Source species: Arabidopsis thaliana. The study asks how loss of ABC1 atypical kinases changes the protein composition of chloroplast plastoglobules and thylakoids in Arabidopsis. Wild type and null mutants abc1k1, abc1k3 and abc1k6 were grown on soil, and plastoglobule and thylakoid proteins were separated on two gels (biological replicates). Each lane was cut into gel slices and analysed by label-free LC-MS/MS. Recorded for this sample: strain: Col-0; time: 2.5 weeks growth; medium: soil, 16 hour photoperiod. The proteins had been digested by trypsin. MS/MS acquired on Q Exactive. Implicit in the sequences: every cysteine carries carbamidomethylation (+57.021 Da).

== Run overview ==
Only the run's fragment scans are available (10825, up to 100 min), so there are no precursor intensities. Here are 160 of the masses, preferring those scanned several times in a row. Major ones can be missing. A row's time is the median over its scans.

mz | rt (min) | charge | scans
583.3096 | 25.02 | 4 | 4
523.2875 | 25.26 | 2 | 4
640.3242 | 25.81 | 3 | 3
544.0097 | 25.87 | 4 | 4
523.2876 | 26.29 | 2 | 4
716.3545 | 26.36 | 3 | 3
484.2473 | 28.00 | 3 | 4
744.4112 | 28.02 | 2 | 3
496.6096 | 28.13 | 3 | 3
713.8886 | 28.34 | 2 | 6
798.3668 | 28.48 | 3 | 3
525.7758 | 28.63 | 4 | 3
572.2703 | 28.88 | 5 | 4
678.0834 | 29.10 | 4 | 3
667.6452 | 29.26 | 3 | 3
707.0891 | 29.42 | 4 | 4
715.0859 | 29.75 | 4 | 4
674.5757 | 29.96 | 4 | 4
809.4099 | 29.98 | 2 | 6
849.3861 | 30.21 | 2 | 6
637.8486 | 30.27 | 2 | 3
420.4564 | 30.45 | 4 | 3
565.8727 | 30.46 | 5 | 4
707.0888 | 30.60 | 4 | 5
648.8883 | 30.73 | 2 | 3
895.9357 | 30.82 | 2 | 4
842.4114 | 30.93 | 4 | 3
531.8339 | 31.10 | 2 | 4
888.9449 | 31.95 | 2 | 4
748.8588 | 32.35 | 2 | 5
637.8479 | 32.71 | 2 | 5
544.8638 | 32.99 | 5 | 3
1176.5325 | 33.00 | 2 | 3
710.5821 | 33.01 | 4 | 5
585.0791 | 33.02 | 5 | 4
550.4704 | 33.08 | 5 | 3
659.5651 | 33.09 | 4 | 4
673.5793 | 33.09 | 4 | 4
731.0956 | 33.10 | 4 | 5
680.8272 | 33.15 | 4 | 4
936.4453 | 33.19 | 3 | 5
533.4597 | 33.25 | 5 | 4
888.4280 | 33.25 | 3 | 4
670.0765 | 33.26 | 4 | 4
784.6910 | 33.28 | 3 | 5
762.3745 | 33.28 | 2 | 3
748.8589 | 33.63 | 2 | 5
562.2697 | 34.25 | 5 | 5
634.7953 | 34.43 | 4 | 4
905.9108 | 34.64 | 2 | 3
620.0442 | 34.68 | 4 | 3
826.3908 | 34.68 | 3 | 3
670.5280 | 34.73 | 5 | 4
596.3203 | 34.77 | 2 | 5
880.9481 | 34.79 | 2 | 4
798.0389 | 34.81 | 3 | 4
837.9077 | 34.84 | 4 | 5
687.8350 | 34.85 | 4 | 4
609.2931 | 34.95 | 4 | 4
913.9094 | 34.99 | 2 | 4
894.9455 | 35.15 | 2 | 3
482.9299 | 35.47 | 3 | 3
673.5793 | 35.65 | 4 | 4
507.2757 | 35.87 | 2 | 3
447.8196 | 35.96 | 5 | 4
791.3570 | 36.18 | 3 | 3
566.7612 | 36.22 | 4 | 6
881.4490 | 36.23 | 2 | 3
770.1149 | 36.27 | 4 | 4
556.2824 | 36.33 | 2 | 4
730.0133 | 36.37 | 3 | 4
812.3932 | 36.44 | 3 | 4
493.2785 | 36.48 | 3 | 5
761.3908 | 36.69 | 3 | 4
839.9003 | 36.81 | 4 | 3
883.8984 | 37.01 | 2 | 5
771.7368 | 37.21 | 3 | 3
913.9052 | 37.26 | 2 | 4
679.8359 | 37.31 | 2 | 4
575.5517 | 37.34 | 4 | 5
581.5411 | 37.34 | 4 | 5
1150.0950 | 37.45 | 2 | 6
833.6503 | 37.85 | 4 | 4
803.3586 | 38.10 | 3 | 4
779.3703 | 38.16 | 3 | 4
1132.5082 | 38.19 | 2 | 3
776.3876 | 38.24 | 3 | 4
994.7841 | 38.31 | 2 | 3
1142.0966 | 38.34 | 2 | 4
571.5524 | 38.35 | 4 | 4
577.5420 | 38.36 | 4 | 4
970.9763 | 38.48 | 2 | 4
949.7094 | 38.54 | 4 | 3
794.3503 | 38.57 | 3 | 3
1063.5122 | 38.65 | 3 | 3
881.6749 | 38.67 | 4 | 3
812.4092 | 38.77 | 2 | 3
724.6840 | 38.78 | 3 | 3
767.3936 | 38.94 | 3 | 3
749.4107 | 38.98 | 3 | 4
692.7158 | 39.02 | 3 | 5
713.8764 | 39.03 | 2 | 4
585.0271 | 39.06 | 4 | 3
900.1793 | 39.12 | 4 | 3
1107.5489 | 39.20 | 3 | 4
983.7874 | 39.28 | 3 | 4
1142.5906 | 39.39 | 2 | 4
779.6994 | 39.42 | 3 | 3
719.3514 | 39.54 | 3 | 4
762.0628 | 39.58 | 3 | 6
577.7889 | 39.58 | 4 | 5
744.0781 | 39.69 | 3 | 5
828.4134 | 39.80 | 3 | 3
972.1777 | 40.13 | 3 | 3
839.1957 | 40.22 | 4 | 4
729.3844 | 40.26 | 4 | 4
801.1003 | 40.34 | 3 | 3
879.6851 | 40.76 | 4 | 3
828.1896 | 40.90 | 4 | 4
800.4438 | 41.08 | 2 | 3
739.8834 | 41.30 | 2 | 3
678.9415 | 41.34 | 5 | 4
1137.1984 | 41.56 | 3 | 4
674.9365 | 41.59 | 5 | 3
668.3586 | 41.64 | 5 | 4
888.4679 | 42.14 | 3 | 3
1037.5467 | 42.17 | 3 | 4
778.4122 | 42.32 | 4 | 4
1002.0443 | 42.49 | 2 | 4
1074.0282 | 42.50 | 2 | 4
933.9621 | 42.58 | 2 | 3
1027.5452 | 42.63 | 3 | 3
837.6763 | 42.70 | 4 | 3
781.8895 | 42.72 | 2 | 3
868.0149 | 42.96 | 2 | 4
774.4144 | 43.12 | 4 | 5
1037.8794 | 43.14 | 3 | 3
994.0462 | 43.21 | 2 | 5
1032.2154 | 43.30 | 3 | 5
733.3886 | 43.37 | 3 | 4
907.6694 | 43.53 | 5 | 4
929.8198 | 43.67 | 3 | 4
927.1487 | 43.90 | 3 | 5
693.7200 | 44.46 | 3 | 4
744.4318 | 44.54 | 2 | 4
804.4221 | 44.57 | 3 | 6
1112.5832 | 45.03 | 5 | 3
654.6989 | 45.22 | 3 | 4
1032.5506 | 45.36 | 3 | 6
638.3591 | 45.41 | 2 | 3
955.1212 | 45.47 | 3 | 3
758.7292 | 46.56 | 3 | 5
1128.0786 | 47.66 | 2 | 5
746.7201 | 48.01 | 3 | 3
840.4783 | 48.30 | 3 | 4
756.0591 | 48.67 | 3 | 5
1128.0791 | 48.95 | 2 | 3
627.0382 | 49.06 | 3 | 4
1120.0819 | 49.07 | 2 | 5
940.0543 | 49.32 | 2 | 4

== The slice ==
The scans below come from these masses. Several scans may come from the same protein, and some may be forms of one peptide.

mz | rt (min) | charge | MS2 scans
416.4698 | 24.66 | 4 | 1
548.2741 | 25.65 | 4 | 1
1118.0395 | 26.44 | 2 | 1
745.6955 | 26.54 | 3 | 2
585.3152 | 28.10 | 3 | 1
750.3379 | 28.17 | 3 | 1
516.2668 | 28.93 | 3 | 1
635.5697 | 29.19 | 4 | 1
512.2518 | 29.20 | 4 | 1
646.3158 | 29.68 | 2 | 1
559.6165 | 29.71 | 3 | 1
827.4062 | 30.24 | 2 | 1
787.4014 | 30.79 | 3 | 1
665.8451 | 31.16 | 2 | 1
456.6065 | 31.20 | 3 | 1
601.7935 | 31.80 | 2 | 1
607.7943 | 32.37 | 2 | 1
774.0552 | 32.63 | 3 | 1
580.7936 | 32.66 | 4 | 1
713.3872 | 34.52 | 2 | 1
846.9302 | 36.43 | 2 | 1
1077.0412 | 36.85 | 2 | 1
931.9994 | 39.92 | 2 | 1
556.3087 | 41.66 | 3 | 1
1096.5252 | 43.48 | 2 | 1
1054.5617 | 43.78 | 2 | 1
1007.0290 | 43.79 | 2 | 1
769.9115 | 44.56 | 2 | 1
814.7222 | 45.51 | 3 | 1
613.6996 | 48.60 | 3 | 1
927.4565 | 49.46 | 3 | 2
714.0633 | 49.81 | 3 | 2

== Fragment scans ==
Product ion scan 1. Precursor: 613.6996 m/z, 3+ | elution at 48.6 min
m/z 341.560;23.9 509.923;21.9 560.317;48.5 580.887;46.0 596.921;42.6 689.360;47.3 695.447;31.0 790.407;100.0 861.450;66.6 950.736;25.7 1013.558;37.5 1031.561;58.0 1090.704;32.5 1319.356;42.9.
Ranking:
1. LNALVALIGIATEGNTIR (fairly confident, 90%)
From: Homeobox-DDT domain protein RLT2 (RLT2, Q9FFH1)
Peak identities:
m/z 341.560;23.9(?) 509.923;21.9(?) 560.317;48.5(y5) 580.887;46.0(?) 596.921;42.6(?) 689.360;47.3(y6) 695.447;31.0(b7) 790.407;100.0(y7) 861.450;66.6(y8) 950.736;25.7(?) 1013.558;37.5(?) 1031.561;58.0(y10) 1090.704;32.5(?) 1319.356;42.9(?).

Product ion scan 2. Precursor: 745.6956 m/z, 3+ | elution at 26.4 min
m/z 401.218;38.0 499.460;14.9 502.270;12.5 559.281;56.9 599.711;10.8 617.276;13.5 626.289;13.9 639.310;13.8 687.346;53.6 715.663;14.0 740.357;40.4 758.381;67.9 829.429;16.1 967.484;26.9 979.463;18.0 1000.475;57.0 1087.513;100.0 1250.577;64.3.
Ranking:
1. QVPTGATGTATYSGNAAQGTPER (fairly confident, 90%)
From: Nuclear pore complex protein GP210 (GB210, F4KHD8)
Peak identities:
m/z 401.218;38.0(y3) 499.460;14.9(?) 502.270;12.5(y4) 559.281;56.9(y5) 599.711;10.8(?) 617.276;13.5(y12-NH3++) 626.289;13.9(?) 639.310;13.8(?) 687.346;53.6(y6) 715.663;14.0(?) 740.357;40.4(y7-H2O) 758.381;67.9(y7) 829.429;16.1(y8) 967.484;26.9(b11-H2O) 979.463;18.0(?) 1000.475;57.0(y10) 1087.513;100.0(y11) 1250.577;64.3(y12).

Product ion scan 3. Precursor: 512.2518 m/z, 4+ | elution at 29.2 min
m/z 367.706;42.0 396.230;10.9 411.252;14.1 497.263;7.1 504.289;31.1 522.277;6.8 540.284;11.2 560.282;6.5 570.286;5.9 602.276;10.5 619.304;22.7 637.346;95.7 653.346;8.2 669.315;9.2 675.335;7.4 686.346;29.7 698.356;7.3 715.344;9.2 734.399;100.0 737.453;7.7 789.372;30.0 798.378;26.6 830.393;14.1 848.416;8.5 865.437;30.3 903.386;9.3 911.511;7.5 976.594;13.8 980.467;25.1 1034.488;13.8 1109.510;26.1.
Ranking:
1. FGFVETQKEDMPPEHVR (confident, 99%)
From: Pre-mRNA-processing-splicing factor 8A (PRP8A, Q9SSD2) (or a close relative)
Peak identities:
m/z 367.706;42.0(y6++) 396.230;10.9(?) 411.252;14.1(y3) 497.263;7.1(?) 504.289;31.1(?) 522.277;6.8(y4-H2O) 540.284;11.2(y4) 560.282;6.5(int PPEHV) 570.286;5.9(?) 602.276;10.5(?) 619.304;22.7(y10++) 637.346;95.7(y5) 653.346;8.2(?) 669.315;9.2(?) 675.335;7.4(?) 686.346;29.7(?) 698.356;7.3(?) 715.344;9.2(?) 734.399;100.0(y6) 737.453;7.7(?) 789.372;30.0(y13-H2O++) 798.378;26.6(y13++) 830.393;14.1(?) 848.416;8.5(y7-NH3) 865.437;30.3(y7) 903.386;9.3(?) 911.511;7.5(?) 976.594;13.8(?) 980.467;25.1(y8) 1034.488;13.8(?) 1109.510;26.1(y9).

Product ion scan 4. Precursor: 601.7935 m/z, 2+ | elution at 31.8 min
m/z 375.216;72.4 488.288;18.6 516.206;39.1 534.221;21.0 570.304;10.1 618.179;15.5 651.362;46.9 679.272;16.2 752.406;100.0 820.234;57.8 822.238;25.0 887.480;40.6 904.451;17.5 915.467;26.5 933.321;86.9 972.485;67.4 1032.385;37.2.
Ranking:
1. ETGYTYIMPK (confident, 99%)
From: Pre-mRNA-processing-splicing factor 8A (PRP8A, Q9SSD2) (or a close relative)
Peak identities:
m/z 375.216;72.4(?) 488.288;18.6(y4) 516.206;39.1(?) 534.221;21.0(b5-H2O) 570.304;10.1(?) 618.179;15.5(?) 651.362;46.9(y5) 679.272;16.2(?) 752.406;100.0(y6) 820.234;57.8(?) 822.238;25.0(?) 887.480;40.6(?) 904.451;17.5(?) 915.467;26.5(y7) 933.321;86.9(?) 972.485;67.4(y8) 1032.385;37.2(?).

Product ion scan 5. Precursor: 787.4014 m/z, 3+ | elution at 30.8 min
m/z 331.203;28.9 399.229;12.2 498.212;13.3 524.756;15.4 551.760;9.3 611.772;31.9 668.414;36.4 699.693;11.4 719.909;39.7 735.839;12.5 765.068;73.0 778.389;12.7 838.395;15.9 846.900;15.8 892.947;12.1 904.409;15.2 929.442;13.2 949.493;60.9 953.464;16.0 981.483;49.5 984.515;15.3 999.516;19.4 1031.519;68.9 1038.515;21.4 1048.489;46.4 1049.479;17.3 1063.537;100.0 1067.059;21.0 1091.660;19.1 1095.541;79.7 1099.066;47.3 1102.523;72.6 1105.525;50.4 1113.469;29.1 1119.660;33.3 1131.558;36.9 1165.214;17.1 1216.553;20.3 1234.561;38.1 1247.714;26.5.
Ranking:
1. VAEVIRPPSGLQCSQM(+15.99)M(+15.99)LSPK (fairly confident, 90%)
From: Nuclear pore complex protein GP210 (GB210, F4KHD8)
Peak identities:
m/z 331.203;28.9(y3) 399.229;12.2(b4) 498.212;13.3(?) 524.756;15.4(?) 551.760;9.3(?) 611.772;31.9(?) 668.414;36.4(b6) 699.693;11.4(?) 719.909;39.7(?) 735.839;12.5(?) 765.068;73.0(?) 778.389;12.7(?) 838.395;15.9(y15-NH3++) 846.900;15.8(y15++) 892.947;12.1(?) 904.409;15.2(?) 929.442;13.2(?) 949.493;60.9(y17-CH4SO++) 953.464;16.0(y8) 981.483;49.5(y17++) 984.515;15.3(?) 999.516;19.4(?) 1031.519;68.9(?) 1038.515;21.4(?) 1048.489;46.4(?) 1049.479;17.3(y9-CH4SO) 1063.537;100.0(?) 1067.059;21.0(?) 1091.660;19.1(a11) 1095.541;79.7(y19++) 1099.066;47.3(?) 1102.523;72.6(?) 1105.525;50.4(?) 1113.469;29.1(y9) 1119.660;33.3(b11) 1131.558;36.9(?) 1165.214;17.1(?) 1216.553;20.3(?) 1234.561;38.1(?) 1247.714;26.5(b12).

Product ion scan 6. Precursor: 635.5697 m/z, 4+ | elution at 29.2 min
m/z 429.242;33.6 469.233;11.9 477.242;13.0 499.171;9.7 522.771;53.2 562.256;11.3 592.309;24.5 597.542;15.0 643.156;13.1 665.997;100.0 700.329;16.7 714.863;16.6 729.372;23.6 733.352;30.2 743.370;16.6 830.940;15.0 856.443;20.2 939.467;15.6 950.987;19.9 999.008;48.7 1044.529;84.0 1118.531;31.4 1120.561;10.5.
Ranking:
1. EVISDPSTPKPNTEPFAHYPQGK (fairly confident, 90%)
From: AMP deaminase (AMPD, O80452)
Peak identities:
m/z 429.242;33.6(b4) 469.233;11.9(?) 477.242;13.0(?) 499.171;9.7(?) 522.771;53.2(y9++) 562.256;11.3(?) 592.309;24.5(y5) 597.542;15.0(?) 643.156;13.1(?) 665.997;100.0(y18+++) 700.329;16.7(?) 714.863;16.6(?) 729.372;23.6(y6) 733.352;30.2(y20+++) 743.370;16.6(y13++) 830.940;15.0(?) 856.443;20.2(?) 939.467;15.6(?) 950.987;19.9(?) 999.008;48.7(?) 1044.529;84.0(y9) 1118.531;31.4(?) 1120.561;10.5(?).

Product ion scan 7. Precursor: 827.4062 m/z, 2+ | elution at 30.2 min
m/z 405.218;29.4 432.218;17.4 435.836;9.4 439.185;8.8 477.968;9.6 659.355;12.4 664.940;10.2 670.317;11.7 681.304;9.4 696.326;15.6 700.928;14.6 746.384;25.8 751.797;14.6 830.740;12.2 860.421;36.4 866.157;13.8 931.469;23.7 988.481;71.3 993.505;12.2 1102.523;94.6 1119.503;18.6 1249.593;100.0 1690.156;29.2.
Ranking:
1. IYQFNGANSNIQER (confident, 99%)
From: Villin-3 (VLN3, O81645) (or a close relative)
Peak identities:
m/z 405.218;29.4(b3) 432.218;17.4(y3) 435.836;9.4(?) 439.185;8.8(?) 477.968;9.6(?) 659.355;12.4(y5) 664.940;10.2(?) 670.317;11.7(?) 681.304;9.4(?) 696.326;15.6(?) 700.928;14.6(?) 746.384;25.8(y6) 751.797;14.6(?) 830.740;12.2(?) 860.421;36.4(y7) 866.157;13.8(?) 931.469;23.7(y8) 988.481;71.3(y9) 993.505;12.2(?) 1102.523;94.6(y10) 1119.503;18.6(?) 1249.593;100.0(y11) 1690.156;29.2(?).

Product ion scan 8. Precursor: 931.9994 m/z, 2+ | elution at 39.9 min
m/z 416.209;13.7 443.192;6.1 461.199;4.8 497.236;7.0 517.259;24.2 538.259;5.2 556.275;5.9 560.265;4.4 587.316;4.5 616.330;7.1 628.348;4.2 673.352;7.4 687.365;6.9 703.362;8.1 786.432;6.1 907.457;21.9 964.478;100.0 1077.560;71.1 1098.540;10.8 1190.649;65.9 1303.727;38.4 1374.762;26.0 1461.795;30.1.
Ranking:
1. VSGSASALLIGGFSVTGPDK (confident, 99%)
From: Nuclear pore complex protein GP210 (GB210, F4KHD8)
Peak identities:
m/z 416.209;13.7(y4) 443.192;6.1(?) 461.199;4.8(?) 497.236;7.0(?) 517.259;24.2(y5) 538.259;5.2(?) 556.275;5.9(?) 560.265;4.4(b7) 587.316;4.5(y12-NH3++) 616.330;7.1(y6) 628.348;4.2(?) 673.352;7.4(b8) 687.365;6.9(?) 703.362;8.1(y7) 786.432;6.1(b9) 907.457;21.9(y9) 964.478;100.0(y10) 1077.560;71.1(y11) 1098.540;10.8(?) 1190.649;65.9(y12) 1303.727;38.4(y13) 1374.762;26.0(y14) 1461.795;30.1(y15).

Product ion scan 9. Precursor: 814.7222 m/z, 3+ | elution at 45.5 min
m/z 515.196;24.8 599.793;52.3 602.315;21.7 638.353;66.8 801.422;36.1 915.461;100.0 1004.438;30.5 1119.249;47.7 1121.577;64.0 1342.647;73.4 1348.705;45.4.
Ranking:
1. FLGFYM(+15.99)VPESGPWNYSFTGVK (fairly confident, 90%)
From: Pre-mRNA-processing-splicing factor 8A (PRP8A, Q9SSD2)
Peak identities:
m/z 515.196;24.8(int GFYM(+15.99)) 599.793;52.3(?) 602.315;21.7(?) 638.353;66.8(y6) 801.422;36.1(y7) 915.461;100.0(y8) 1004.438;30.5(?) 1119.249;47.7(?) 1121.577;64.0(?) 1342.647;73.4(y12) 1348.705;45.4(?).

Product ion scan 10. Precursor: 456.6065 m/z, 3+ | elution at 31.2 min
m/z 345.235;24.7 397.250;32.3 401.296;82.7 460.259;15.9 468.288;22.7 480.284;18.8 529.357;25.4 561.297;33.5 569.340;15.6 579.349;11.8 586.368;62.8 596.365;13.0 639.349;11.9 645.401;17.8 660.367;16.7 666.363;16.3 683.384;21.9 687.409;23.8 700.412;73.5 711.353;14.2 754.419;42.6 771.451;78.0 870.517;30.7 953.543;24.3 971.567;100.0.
Ranking:
1. VTPVTVANGQIIR (fairly confident, 90%)
From: Nuclear pore complex protein GP210 (GB210, F4KHD8)
Peak identities:
m/z 345.235;24.7(?) 397.250;32.3(b4) 401.296;82.7(?) 460.259;15.9(?) 468.288;22.7(?) 480.284;18.8(b5-H2O) 529.357;25.4(?) 561.297;33.5(?) 569.340;15.6(y5-NH3) 579.349;11.8(b6-H2O) 586.368;62.8(y5) 596.365;13.0(?) 639.349;11.9(?) 645.401;17.8(?) 660.367;16.7(?) 666.363;16.3(?) 683.384;21.9(y6-NH3) 687.409;23.8(?) 700.412;73.5(y6) 711.353;14.2(?) 754.419;42.6(y7-NH3) 771.451;78.0(y7) 870.517;30.7(y8) 953.543;24.3(?) 971.567;100.0(y9).

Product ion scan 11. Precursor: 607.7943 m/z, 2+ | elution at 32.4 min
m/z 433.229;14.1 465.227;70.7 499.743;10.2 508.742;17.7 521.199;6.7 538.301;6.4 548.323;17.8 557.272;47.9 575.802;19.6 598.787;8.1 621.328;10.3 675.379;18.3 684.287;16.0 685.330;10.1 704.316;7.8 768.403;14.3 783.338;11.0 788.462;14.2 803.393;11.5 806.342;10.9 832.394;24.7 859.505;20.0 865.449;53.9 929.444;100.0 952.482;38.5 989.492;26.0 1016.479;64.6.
Ranking:
1. TPSPFM(+15.99)EYVK (confident, 99%)
From: Nuclear pore complex protein GP210 (GB210, F4KHD8)
Peak identities:
m/z 433.229;14.1(y7-CH4SO++) 465.227;70.7(y7++) 499.743;10.2(y8-H2O++) 508.742;17.7(y8++) 521.199;6.7(?) 538.301;6.4(?) 548.323;17.8(?) 557.272;47.9(y9++) 575.802;19.6(?) 598.787;8.1(p-H2O++) 621.328;10.3(y5-CH4SO) 675.379;18.3(?) 684.287;16.0(?) 685.330;10.1(y5) 704.316;7.8(?) 768.403;14.3(?) 783.338;11.0(int PFM(+15.99)EYV) 788.462;14.2(?) 803.393;11.5(?) 806.342;10.9(b7) 832.394;24.7(y6) 859.505;20.0(?) 865.449;53.9(y7-CH4SO) 929.444;100.0(y7) 952.482;38.5(y8-CH4SO) 989.492;26.0(?) 1016.479;64.6(y8).

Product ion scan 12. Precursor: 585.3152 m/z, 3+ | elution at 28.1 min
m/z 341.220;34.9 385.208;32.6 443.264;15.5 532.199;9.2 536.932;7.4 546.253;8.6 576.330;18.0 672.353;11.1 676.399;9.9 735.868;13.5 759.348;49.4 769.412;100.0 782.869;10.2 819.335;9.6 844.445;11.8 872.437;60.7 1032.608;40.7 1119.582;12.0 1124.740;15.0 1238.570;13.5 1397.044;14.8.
Ranking:
1. KVASEDEIIPETTPPK (fairly confident, 90%)
From: Villin-3 (VLN3, O81645)
Peak identities:
m/z 341.220;34.9(y3) 385.208;32.6(y7++) 443.264;15.5(?) 532.199;9.2(?) 536.932;7.4(?) 546.253;8.6(?) 576.330;18.0(?) 672.353;11.1(y6) 676.399;9.9(?) 735.868;13.5(?) 759.348;49.4(b7) 769.412;100.0(y7) 782.869;10.2(?) 819.335;9.6(?) 844.445;11.8(a8) 872.437;60.7(b8) 1032.608;40.7(?) 1119.582;12.0(?) 1124.740;15.0(?) 1238.570;13.5(?) 1397.044;14.8(?).

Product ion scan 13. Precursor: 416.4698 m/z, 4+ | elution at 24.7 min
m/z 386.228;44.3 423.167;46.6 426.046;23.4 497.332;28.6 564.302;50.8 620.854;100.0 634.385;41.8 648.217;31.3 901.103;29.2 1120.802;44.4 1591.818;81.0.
Ranking:
1. CYVLNELHHRPPK (fairly confident, 90%)
From: Pre-mRNA-processing-splicing factor 8A (PRP8A, Q9SSD2)
Peak identities:
m/z 386.228;44.3(y6++) 423.167;46.6(b3) 426.046;23.4(?) 497.332;28.6(y4) 564.302;50.8(y9++) 620.854;100.0(y10++) 634.385;41.8(y5) 648.217;31.3(?) 901.103;29.2(?) 1120.802;44.4(?) 1591.818;81.0(?).

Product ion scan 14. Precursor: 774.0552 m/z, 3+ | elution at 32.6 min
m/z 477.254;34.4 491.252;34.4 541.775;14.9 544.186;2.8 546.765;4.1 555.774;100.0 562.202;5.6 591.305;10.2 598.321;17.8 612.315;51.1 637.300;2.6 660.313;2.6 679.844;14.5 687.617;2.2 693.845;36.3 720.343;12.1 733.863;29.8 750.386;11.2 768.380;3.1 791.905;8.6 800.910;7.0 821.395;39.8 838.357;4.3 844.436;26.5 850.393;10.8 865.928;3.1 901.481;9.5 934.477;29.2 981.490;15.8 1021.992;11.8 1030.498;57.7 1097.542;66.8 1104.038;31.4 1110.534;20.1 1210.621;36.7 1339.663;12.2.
Ranking:
1. IFSGRPDAHEIYITETDDIK (confident, 99%)
From: Nuclear pore complex protein GP210 (GB210, F4KHD8)
Peak identities:
m/z 477.254;34.4(?) 491.252;34.4(b9++) 541.775;14.9(?) 544.186;2.8(?) 546.765;4.1(b10-H2O++) 555.774;100.0(b10++) 562.202;5.6(?) 591.305;10.2(y5) 598.321;17.8(?) 612.315;51.1(b11++) 637.300;2.6(?) 660.313;2.6(?) 679.844;14.5(?) 687.617;2.2(?) 693.845;36.3(b12++) 720.343;12.1(y6) 733.863;29.8(?) 750.386;11.2(b13++) 768.380;3.1(p-NH3+++) 791.905;8.6(b14-H2O++) 800.910;7.0(b14++) 821.395;39.8(y7) 838.357;4.3(?) 844.436;26.5(b8) 850.393;10.8(?) 865.928;3.1(?) 901.481;9.5(?) 934.477;29.2(y8) 981.490;15.8(b9) 1021.992;11.8(b18-H2O++) 1030.498;57.7(y18++) 1097.542;66.8(y9) 1104.038;31.4(y19++) 1110.534;20.1(b10) 1210.621;36.7(y10) 1339.663;12.2(y11).

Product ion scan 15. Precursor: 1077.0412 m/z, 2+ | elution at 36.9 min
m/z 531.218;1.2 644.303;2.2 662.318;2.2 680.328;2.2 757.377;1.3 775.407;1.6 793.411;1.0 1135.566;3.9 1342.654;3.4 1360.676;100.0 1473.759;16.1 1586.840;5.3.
Ranking:
1. SQYSTLLPQGSESTLTDAVR (tentative, 60%)
From: Nuclear pore complex protein GP210 (GB210, F4KHD8), if the peptide is right
Peak identities:
m/z 531.218;1.2(?) 644.303;2.2(?) 662.318;2.2(b6-H2O) 680.328;2.2(b6) 757.377;1.3(?) 775.407;1.6(b7-H2O) 793.411;1.0(b7) 1135.566;3.9(y11) 1342.654;3.4(y13-H2O) 1360.676;100.0(y13) 1473.759;16.1(y14) 1586.840;5.3(y15).

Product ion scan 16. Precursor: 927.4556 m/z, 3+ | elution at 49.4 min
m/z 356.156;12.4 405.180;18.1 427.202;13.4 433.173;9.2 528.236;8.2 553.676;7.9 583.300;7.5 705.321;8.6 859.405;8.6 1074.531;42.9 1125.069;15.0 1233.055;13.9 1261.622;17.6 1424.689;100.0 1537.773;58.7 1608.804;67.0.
Ranking:
1. DGPYVTPEEALAIYTTTVHW(+31.99)LESR (doubtful, 35%)
From: Pre-mRNA-processing-splicing factor 8A (PRP8A, Q9SSD2), if the peptide is right
Peak identities:
m/z 356.156;12.4(?) 405.180;18.1(a4) 427.202;13.4(?) 433.173;9.2(b4) 528.236;8.2(?) 553.676;7.9(?) 583.300;7.5(?) 705.321;8.6(y5-NH3) 859.405;8.6(y6) 1074.531;42.9(y18++) 1125.069;15.0(y19++) 1233.055;13.9(?) 1261.622;17.6(y10) 1424.689;100.0(y11) 1537.773;58.7(y12) 1608.804;67.0(y13).

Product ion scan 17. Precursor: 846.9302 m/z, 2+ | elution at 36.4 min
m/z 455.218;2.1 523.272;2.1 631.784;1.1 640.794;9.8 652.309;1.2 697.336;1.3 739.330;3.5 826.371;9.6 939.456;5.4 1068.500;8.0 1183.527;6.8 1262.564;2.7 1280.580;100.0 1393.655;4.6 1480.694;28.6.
Ranking:
1. IVSLPDELSSEYGQR (confident, 99%)
From: Nuclear pore complex protein GP210 (GB210, F4KHD8)
Peak identities:
m/z 455.218;2.1(int LPDE) 523.272;2.1(?) 631.784;1.1(y11-H2O++) 640.794;9.8(y11++) 652.309;1.2(y5) 697.336;1.3(y12++) 739.330;3.5(?) 826.371;9.6(y7) 939.456;5.4(y8) 1068.500;8.0(y9) 1183.527;6.8(y10) 1262.564;2.7(y11-H2O) 1280.580;100.0(y11) 1393.655;4.6(y12) 1480.694;28.6(y13).

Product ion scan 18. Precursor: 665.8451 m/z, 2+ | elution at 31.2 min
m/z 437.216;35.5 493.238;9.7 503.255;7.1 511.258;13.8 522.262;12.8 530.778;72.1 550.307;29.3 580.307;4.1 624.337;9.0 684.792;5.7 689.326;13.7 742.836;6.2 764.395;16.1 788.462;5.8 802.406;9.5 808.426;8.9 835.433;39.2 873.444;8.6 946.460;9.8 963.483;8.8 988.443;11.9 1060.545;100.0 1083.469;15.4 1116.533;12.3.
Ranking:
1. GNVPQAVDLPSPH (confident, 99%)
From: Nuclear pore complex protein GP210 (GB210, F4KHD8)
Peak identities:
m/z 437.216;35.5(y4) 493.238;9.7(?) 503.255;7.1(?) 511.258;13.8(?) 522.262;12.8(y10-NH3++) 530.778;72.1(y10++) 550.307;29.3(y5) 580.307;4.1(y11++) 624.337;9.0(int PQAVDL) 684.792;5.7(?) 689.326;13.7(?) 742.836;6.2(?) 764.395;16.1(y7) 788.462;5.8(?) 802.406;9.5(?) 808.426;8.9(?) 835.433;39.2(y8) 873.444;8.6(?) 946.460;9.8(y9-NH3) 963.483;8.8(y9) 988.443;11.9(?) 1060.545;100.0(y10) 1083.469;15.4(?) 1116.533;12.3(?).

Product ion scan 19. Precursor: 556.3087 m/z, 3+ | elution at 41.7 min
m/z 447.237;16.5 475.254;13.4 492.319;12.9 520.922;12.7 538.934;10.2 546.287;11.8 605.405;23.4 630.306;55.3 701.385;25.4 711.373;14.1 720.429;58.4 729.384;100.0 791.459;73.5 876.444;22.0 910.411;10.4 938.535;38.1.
Ranking:
1. KLEDSGVFADLFVVK (confident, 99%)
From: Nuclear pore complex protein GP210 (GB210, F4KHD8)
Peak identities:
m/z 447.237;16.5(?) 475.254;13.4(int DLFV) 492.319;12.9(y4) 520.922;12.7(?) 538.934;10.2(?) 546.287;11.8(?) 605.405;23.4(y5) 630.306;55.3(b6) 701.385;25.4(a7) 711.373;14.1(b13++) 720.429;58.4(y6) 729.384;100.0(b7) 791.459;73.5(y7) 876.444;22.0(b8) 910.411;10.4(?) 938.535;38.1(y8).

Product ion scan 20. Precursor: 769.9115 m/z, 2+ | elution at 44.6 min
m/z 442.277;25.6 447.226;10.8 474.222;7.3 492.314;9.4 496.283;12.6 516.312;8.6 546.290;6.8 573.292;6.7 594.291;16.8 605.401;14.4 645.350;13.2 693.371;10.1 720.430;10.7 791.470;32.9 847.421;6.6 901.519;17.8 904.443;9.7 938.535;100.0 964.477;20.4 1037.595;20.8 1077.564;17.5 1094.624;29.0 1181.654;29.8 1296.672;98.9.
Against scan 19, this peptide measures about 128.10 Da lighter. The peaks in common include that scan's y4, y5, y6, y7 and y8.
Ranking:
1. LEDSGVFADLFVVK (confident, 99%)
From: Nuclear pore complex protein GP210 (GB210, F4KHD8)
Peak identities:
m/z 442.277;25.6(?) 447.226;10.8(int FADL) 474.222;7.3(?) 492.314;9.4(y4) 496.283;12.6(?) 516.312;8.6(?) 546.290;6.8(?) 573.292;6.7(?) 594.291;16.8(?) 605.401;14.4(y5) 645.350;13.2(?) 693.371;10.1(?) 720.430;10.7(y6) 791.470;32.9(y7) 847.421;6.6(?) 901.519;17.8(?) 904.443;9.7(?) 938.535;100.0(y8) 964.477;20.4(?) 1037.595;20.8(y9) 1077.564;17.5(?) 1094.624;29.0(y10) 1181.654;29.8(y11) 1296.672;98.9(y12).

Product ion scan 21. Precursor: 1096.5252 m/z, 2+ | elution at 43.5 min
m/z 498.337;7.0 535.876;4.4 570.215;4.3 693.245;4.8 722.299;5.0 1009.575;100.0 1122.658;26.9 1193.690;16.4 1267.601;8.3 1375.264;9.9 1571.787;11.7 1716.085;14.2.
Ranking:
1. VYDDEDDFALPEGVEPLLR (tentative, 60%)
From: Pre-mRNA-processing-splicing factor 8A (PRP8A, Q9SSD2), if the peptide is right
Peak identities:
m/z 498.337;7.0(y4) 535.876;4.4(?) 570.215;4.3(?) 693.245;4.8(?) 722.299;5.0(?) 1009.575;100.0(y9) 1122.658;26.9(y10) 1193.690;16.4(y11) 1267.601;8.3(?) 1375.264;9.9(?) 1571.787;11.7(?) 1716.085;14.2(?).

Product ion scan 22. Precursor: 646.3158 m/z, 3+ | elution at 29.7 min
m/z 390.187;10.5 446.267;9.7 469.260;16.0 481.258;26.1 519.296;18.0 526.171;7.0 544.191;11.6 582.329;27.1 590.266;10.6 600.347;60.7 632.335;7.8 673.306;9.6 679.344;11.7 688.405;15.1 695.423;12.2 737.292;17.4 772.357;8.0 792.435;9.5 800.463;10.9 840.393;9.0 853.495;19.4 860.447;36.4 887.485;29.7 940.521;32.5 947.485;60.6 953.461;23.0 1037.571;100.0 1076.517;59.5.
Ranking:
1. LGM(+15.99)GTNM(+15.99)YPSSALLGQHK (fairly confident, 90%)
From: ATPase 11, plasma membrane-type (AHA11, Q9LV11)
Peak identities:
m/z 390.187;10.5(?) 446.267;9.7(?) 469.260;16.0(y4) 481.258;26.1(?) 519.296;18.0(y10++) 526.171;7.0(?) 544.191;11.6(?) 582.329;27.1(y5) 590.266;10.6(b6) 600.347;60.7(?) 632.335;7.8(?) 673.306;9.6(?) 679.344;11.7(?) 688.405;15.1(?) 695.423;12.2(y6) 737.292;17.4(b7) 772.357;8.0(?) 792.435;9.5(?) 800.463;10.9(?) 840.393;9.0(?) 853.495;19.4(y8) 860.447;36.4(?) 887.485;29.7(?) 940.521;32.5(y9) 947.485;60.6(?) 953.461;23.0(?) 1037.571;100.0(y10) 1076.517;59.5(?).

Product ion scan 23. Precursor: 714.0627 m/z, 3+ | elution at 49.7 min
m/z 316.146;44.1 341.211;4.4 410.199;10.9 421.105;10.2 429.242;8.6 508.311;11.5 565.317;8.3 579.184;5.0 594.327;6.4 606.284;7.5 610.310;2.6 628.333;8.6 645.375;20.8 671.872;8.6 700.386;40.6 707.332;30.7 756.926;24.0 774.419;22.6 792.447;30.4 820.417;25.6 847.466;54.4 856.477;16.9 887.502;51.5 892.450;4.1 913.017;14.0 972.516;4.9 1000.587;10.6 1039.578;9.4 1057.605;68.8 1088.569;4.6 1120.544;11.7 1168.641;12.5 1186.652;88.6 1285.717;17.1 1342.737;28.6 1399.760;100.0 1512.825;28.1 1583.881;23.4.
Ranking:
1. TDVIQALGGVEGILEHTLFK (confident, 99%)
From: Pre-mRNA-processing-splicing factor 8A (PRP8A, Q9SSD2) (or a close relative)
Peak identities:
m/z 316.146;44.1(?) 341.211;4.4(?) 410.199;10.9(?) 421.105;10.2(?) 429.242;8.6(?) 508.311;11.5(y4) 565.317;8.3(?) 579.184;5.0(?) 594.327;6.4(?) 606.284;7.5(?) 610.310;2.6(?) 628.333;8.6(b6) 645.375;20.8(y5) 671.872;8.6(y12++) 700.386;40.6(y13++) 707.332;30.7(?) 756.926;24.0(y14++) 774.419;22.6(y6) 792.447;30.4(y15++) 820.417;25.6(?) 847.466;54.4(y16-H2O++) 856.477;16.9(y16++) 887.502;51.5(y7) 892.450;4.1(?) 913.017;14.0(y17++) 972.516;4.9(?) 1000.587;10.6(y8) 1039.578;9.4(?) 1057.605;68.8(y9) 1088.569;4.6(?) 1120.544;11.7(?) 1168.641;12.5(y10-H2O) 1186.652;88.6(y10) 1285.717;17.1(y11) 1342.737;28.6(y12) 1399.760;100.0(y13) 1512.825;28.1(?) 1583.881;23.4(y15).

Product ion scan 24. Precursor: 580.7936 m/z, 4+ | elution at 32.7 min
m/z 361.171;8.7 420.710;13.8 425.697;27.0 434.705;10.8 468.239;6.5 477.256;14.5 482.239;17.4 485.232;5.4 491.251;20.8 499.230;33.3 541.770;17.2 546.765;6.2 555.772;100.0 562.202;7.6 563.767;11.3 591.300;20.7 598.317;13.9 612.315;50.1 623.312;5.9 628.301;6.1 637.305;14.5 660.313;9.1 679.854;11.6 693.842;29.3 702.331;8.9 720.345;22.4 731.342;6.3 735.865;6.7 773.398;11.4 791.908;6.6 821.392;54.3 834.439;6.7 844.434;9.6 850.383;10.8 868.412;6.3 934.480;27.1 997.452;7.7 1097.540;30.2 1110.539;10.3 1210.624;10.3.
The same neutral mass as scan 14, at another charge and at about the same time. Shared peaks include that scan's b11++, b12++, y5, y6, y7, y8, y9 and y10.
Ranking:
1. IFSGRPDAHEIYITETDDIK (fairly confident, 90%)
From: Nuclear pore complex protein GP210 (GB210, F4KHD8)
Peak identities:
m/z 361.171;8.7(?) 420.710;13.8(?) 425.697;27.0(?) 434.705;10.8(?) 468.239;6.5(?) 477.256;14.5(?) 482.239;17.4(?) 485.232;5.4(?) 491.251;20.8(b9++) 499.230;33.3(?) 541.770;17.2(?) 546.765;6.2(b10-H2O++) 555.772;100.0(b10++) 562.202;7.6(?) 563.767;11.3(?) 591.300;20.7(y5) 598.317;13.9(?) 612.315;50.1(b11++) 623.312;5.9(?) 628.301;6.1(?) 637.305;14.5(?) 660.313;9.1(?) 679.854;11.6(?) 693.842;29.3(b12++) 702.331;8.9(y6-H2O) 720.345;22.4(y6) 731.342;6.3(?) 735.865;6.7(?) 773.398;11.4(b7) 791.908;6.6(b14-H2O++) 821.392;54.3(y7) 834.439;6.7(?) 844.434;9.6(b8) 850.383;10.8(?) 868.412;6.3(?) 934.480;27.1(y8) 997.452;7.7(?) 1097.540;30.2(y9) 1110.539;10.3(b10) 1210.624;10.3(y10).

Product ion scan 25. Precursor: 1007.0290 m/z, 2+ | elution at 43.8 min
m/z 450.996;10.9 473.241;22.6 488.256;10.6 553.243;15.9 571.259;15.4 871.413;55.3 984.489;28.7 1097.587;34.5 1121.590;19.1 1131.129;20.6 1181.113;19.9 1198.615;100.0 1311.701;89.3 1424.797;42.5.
Ranking:
1. VYFPKWYLTGERNSPR (tentative, 50%)
From: Hyperosmolality-gated Ca2+ permeable channel 1.8 (OSCA1.8, Q9FVQ5), if the peptide is right
Peak identities:
m/z 450.996;10.9(?) 473.241;22.6(y4) 488.256;10.6(?) 553.243;15.9(?) 571.259;15.4(?) 871.413;55.3(?) 984.489;28.7(b7) 1097.587;34.5(b8) 1121.590;19.1(?) 1131.129;20.6(?) 1181.113;19.9(?) 1198.615;100.0(b9) 1311.701;89.3(?) 1424.797;42.5(?).

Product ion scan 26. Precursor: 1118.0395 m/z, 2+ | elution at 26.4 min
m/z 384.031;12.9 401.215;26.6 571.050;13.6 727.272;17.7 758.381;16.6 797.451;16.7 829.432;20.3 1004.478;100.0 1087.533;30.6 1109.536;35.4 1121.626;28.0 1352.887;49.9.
Same neutral mass as scan 2, in a different charge state and at about the same time. The peaks in common include scan 2's y3, y7, y8 and y11.
Ranking:
1. QVPTGATGTATYSGNAAQGTPER (tentative, 60%)
From: Nuclear pore complex protein GP210 (GB210, F4KHD8), if the peptide is right
Peak identities:
m/z 384.031;12.9(?) 401.215;26.6(y3) 571.050;13.6(?) 727.272;17.7(?) 758.381;16.6(y7) 797.451;16.7(?) 829.432;20.3(y8) 1004.478;100.0(y21++) 1087.533;30.6(y11) 1109.536;35.4(p-NH3++) 1121.626;28.0(?) 1352.887;49.9(?).

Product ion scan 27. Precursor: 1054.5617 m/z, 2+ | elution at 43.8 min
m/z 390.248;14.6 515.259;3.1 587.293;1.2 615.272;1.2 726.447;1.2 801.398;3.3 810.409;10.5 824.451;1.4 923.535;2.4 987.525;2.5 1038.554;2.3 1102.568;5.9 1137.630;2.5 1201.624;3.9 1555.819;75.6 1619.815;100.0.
Ranking:
1. LYLVPGTYVDVM(+15.99)LLGGPER (fairly confident, 90%)
From: Nuclear pore complex protein GP210 (GB210, F4KHD8)
Peak identities:
m/z 390.248;14.6(?) 515.259;3.1(y5) 587.293;1.2(?) 615.272;1.2(?) 726.447;1.2(?) 801.398;3.3(y15-H2O++) 810.409;10.5(y15++) 824.451;1.4(?) 923.535;2.4(y9-CH4SO) 987.525;2.5(y9) 1038.554;2.3(y10-CH4SO) 1102.568;5.9(y10) 1137.630;2.5(y11-CH4SO) 1201.624;3.9(y11) 1555.819;75.6(y15-CH4SO) 1619.815;100.0(y15).

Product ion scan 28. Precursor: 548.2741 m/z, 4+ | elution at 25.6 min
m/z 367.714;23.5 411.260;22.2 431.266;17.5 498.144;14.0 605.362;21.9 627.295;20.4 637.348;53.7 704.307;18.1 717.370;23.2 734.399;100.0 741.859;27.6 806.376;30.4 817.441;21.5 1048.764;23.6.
Ranking:
1. KFGFVETQKEDM(+15.99)PPEHVR (fairly confident, 90%)
From: Pre-mRNA-processing-splicing factor 8A (PRP8A, Q9SSD2) (or a close relative)
Peak identities:
m/z 367.714;23.5(?) 411.260;22.2(?) 431.266;17.5(?) 498.144;14.0(?) 605.362;21.9(?) 627.295;20.4(y10++) 637.348;53.7(y5) 704.307;18.1(?) 717.370;23.2(y6-NH3) 734.399;100.0(y6) 741.859;27.6(y12++) 806.376;30.4(y13++) 817.441;21.5(y7-CH4SO) 1048.764;23.6(?).

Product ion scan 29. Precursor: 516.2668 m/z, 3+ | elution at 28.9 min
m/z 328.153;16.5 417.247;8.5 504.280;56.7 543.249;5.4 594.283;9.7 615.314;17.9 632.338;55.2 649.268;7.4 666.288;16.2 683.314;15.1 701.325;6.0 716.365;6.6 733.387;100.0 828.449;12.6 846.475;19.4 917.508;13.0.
Ranking:
1. NNVNTSALTQSEIR (confident, 99%)
From: Pre-mRNA-processing-splicing factor 8A (PRP8A, Q9SSD2)
Peak identities:
m/z 328.153;16.5(?) 417.247;8.5(y3) 504.280;56.7(y4) 543.249;5.4(b5) 594.283;9.7(?) 615.314;17.9(y5-NH3) 632.338;55.2(y5) 649.268;7.4(?) 666.288;16.2(?) 683.314;15.1(b7-H2O) 701.325;6.0(b7) 716.365;6.6(y6-NH3) 733.387;100.0(y6) 828.449;12.6(?) 846.475;19.4(y7) 917.508;13.0(y8).

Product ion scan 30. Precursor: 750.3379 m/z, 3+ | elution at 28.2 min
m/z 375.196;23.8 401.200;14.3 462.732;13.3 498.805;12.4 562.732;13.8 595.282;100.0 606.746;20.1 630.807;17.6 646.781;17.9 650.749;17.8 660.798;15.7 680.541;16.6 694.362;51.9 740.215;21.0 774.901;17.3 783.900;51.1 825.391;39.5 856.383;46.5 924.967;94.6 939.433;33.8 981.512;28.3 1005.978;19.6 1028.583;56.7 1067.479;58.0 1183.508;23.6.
Ranking:
1. YLTEHPDPNNENMVGYNNK (fairly confident, 90%)
From: Pre-mRNA-processing-splicing factor 8A (PRP8A, Q9SSD2)
Peak identities:
m/z 375.196;23.8(y3) 401.200;14.3(?) 462.732;13.3(?) 498.805;12.4(?) 562.732;13.8(?) 595.282;100.0(y5) 606.746;20.1(?) 630.807;17.6(?) 646.781;17.9(b11-H2O++) 650.749;17.8(?) 660.798;15.7(?) 680.541;16.6(?) 694.362;51.9(?) 740.215;21.0(?) 774.901;17.3(?) 783.900;51.1(?) 825.391;39.5(y7) 856.383;46.5(b7) 924.967;94.6(?) 939.433;33.8(y8) 981.512;28.3(?) 1005.978;19.6(?) 1028.583;56.7(?) 1067.479;58.0(b9) 1183.508;23.6(?).

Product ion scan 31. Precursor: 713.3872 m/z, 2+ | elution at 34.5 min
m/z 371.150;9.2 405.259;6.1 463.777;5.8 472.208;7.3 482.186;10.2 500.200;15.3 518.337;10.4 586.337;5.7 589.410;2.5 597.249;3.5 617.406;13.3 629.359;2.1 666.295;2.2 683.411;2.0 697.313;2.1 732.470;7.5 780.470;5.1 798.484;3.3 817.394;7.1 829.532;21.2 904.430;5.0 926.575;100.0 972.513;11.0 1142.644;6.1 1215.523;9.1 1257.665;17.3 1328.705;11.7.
Ranking:
1. PADSEPPPLLVYK (confident, 99%)
From: Pre-mRNA-processing-splicing factor 8A (PRP8A, Q9SSD2) (or a close relative)
Peak identities:
m/z 371.150;9.2(b4) 405.259;6.1(?) 463.777;5.8(?) 472.208;7.3(?) 482.186;10.2(b5-H2O) 500.200;15.3(b5) 518.337;10.4(?) 586.337;5.7(?) 589.410;2.5(?) 597.249;3.5(b6) 617.406;13.3(?) 629.359;2.1(?) 666.295;2.2(?) 683.411;2.0(int PPLLVY) 697.313;2.1(?) 732.470;7.5(y6) 780.470;5.1(?) 798.484;3.3(?) 817.394;7.1(?) 829.532;21.2(y7) 904.430;5.0(b9) 926.575;100.0(y8) 972.513;11.0(?) 1142.644;6.1(y10) 1215.523;9.1(?) 1257.665;17.3(y11) 1328.705;11.7(y12).

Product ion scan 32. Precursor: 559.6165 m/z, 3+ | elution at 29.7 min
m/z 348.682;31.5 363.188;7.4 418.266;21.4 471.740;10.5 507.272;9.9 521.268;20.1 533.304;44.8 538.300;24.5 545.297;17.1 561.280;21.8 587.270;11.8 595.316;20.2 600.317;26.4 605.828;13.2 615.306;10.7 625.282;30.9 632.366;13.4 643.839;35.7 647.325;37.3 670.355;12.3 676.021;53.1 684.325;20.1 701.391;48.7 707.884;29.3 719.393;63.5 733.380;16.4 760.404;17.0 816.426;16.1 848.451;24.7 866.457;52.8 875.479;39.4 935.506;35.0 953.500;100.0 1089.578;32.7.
Ranking:
1. DM(+15.99)KPHVSFSVDASLK (confident, 99%)
From: Nuclear pore complex protein GP210 (GB210, F4KHD8)
Peak identities:
m/z 348.682;31.5(?) 363.188;7.4(?) 418.266;21.4(y4) 471.740;10.5(?) 507.272;9.9(?) 521.268;20.1(?) 533.304;44.8(?) 538.300;24.5(?) 545.297;17.1(?) 561.280;21.8(b5-CH4SO) 587.270;11.8(?) 595.316;20.2(y11++) 600.317;26.4(?) 605.828;13.2(?) 615.306;10.7(?) 625.282;30.9(b5) 632.366;13.4(y6) 643.839;35.7(y12++) 647.325;37.3(?) 670.355;12.3(?) 676.021;53.1(?) 684.325;20.1(?) 701.391;48.7(y7-H2O) 707.884;29.3(y13++) 719.393;63.5(y7) 733.380;16.4(?) 760.404;17.0(?) 816.426;16.1(?) 848.451;24.7(y8-H2O) 866.457;52.8(y8) 875.479;39.4(?) 935.506;35.0(?) 953.500;100.0(y9) 1089.578;32.7(?).

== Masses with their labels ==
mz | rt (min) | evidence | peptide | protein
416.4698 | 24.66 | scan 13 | CYVLNELHHRPPK | PRP8A
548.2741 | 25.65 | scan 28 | KFGFVETQKEDM(+15.99)PPEHVR | PRP8A (or a close relative)
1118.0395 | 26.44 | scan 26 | QVPTGATGTATYSGNAAQGTPER (uncertain) | GB210, if the peptide is right
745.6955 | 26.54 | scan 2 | QVPTGATGTATYSGNAAQGTPER | GB210
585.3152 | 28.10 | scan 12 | KVASEDEIIPETTPPK | VLN3
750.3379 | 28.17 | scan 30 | YLTEHPDPNNENMVGYNNK | PRP8A
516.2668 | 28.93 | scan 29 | NNVNTSALTQSEIR | PRP8A
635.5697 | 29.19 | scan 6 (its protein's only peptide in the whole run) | EVISDPSTPKPNTEPFAHYPQGK | AMPD (rests on one peptide)
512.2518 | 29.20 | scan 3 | FGFVETQKEDMPPEHVR | PRP8A (or a close relative)
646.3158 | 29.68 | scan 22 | LGM(+15.99)GTNM(+15.99)YPSSALLGQHK | AHA11
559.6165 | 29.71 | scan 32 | DM(+15.99)KPHVSFSVDASLK | GB210
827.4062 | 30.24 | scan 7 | IYQFNGANSNIQER | VLN3 (or a close relative)
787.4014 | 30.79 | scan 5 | VAEVIRPPSGLQCSQM(+15.99)M(+15.99)LSPK | GB210
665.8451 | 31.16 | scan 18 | GNVPQAVDLPSPH | GB210
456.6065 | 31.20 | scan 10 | VTPVTVANGQIIR | GB210
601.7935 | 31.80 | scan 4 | ETGYTYIMPK | PRP8A (or a close relative)
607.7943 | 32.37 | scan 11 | TPSPFM(+15.99)EYVK | GB210
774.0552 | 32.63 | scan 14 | IFSGRPDAHEIYITETDDIK | GB210
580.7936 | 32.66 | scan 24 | IFSGRPDAHEIYITETDDIK | GB210
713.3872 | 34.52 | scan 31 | PADSEPPPLLVYK | PRP8A (or a close relative)
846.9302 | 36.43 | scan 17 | IVSLPDELSSEYGQR | GB210
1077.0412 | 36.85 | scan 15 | SQYSTLLPQGSESTLTDAVR (uncertain) | GB210, if the peptide is right
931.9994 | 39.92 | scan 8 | VSGSASALLIGGFSVTGPDK | GB210
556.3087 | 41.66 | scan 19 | KLEDSGVFADLFVVK | GB210
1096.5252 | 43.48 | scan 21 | VYDDEDDFALPEGVEPLLR (uncertain) | PRP8A, if the peptide is right
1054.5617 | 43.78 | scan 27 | LYLVPGTYVDVM(+15.99)LLGGPER | GB210
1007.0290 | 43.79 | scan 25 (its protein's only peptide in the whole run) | VYFPKWYLTGERNSPR (uncertain) | OSCA1.8, if the peptide is right (rests on one peptide)
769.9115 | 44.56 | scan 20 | LEDSGVFADLFVVK | GB210
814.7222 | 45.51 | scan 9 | FLGFYM(+15.99)VPESGPWNYSFTGVK | PRP8A
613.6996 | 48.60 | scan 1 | LNALVALIGIATEGNTIR | RLT2
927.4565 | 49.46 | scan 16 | DGPYVTPEEALAIYTTTVHW(+31.99)LESR (only a guess) | PRP8A, if the peptide is right
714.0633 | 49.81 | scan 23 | TDVIQALGGVEGILEHTLFK | PRP8A (or a close relative)

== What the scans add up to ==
- Scans 2, 5, 8, 10, 11, 14, 17, 18, 19, 20, 24, 27 and 32: 12 peptides of Nuclear pore complex protein GP210 (GB210, F4KHD8). These scans cover residues 198-212, 270-282, 376-395, 406-420, 707-725, 836-848, 986-1006, 1697-1711, 1716-1735, 1855-1877 and 1891-1900 of its 1923 residues. Scans 15 and 26 may belong here too.
- Scans 3, 4, 9, 13, 23, 28, 29, 30 and 31: 9 peptides of Pre-mRNA-processing-splicing factor 8A (PRP8A, Q9SSD2). These scans cover residues 74-91, 476-488, 965-977, 1136-1154, 1496-1515, 2019-2032, 2123-2132 and 2291-2311 of its 2359 residues. 5 of the peptides could also come from a close relative. Scans 16 and 21 may belong here too.
- Scans 7 and 12: 2 peptides of Villin-3 (VLN3, O81645). These scans cover residues 176-189 and 240-255 of its 965 residues. 1 of the peptides could also come from a close relative.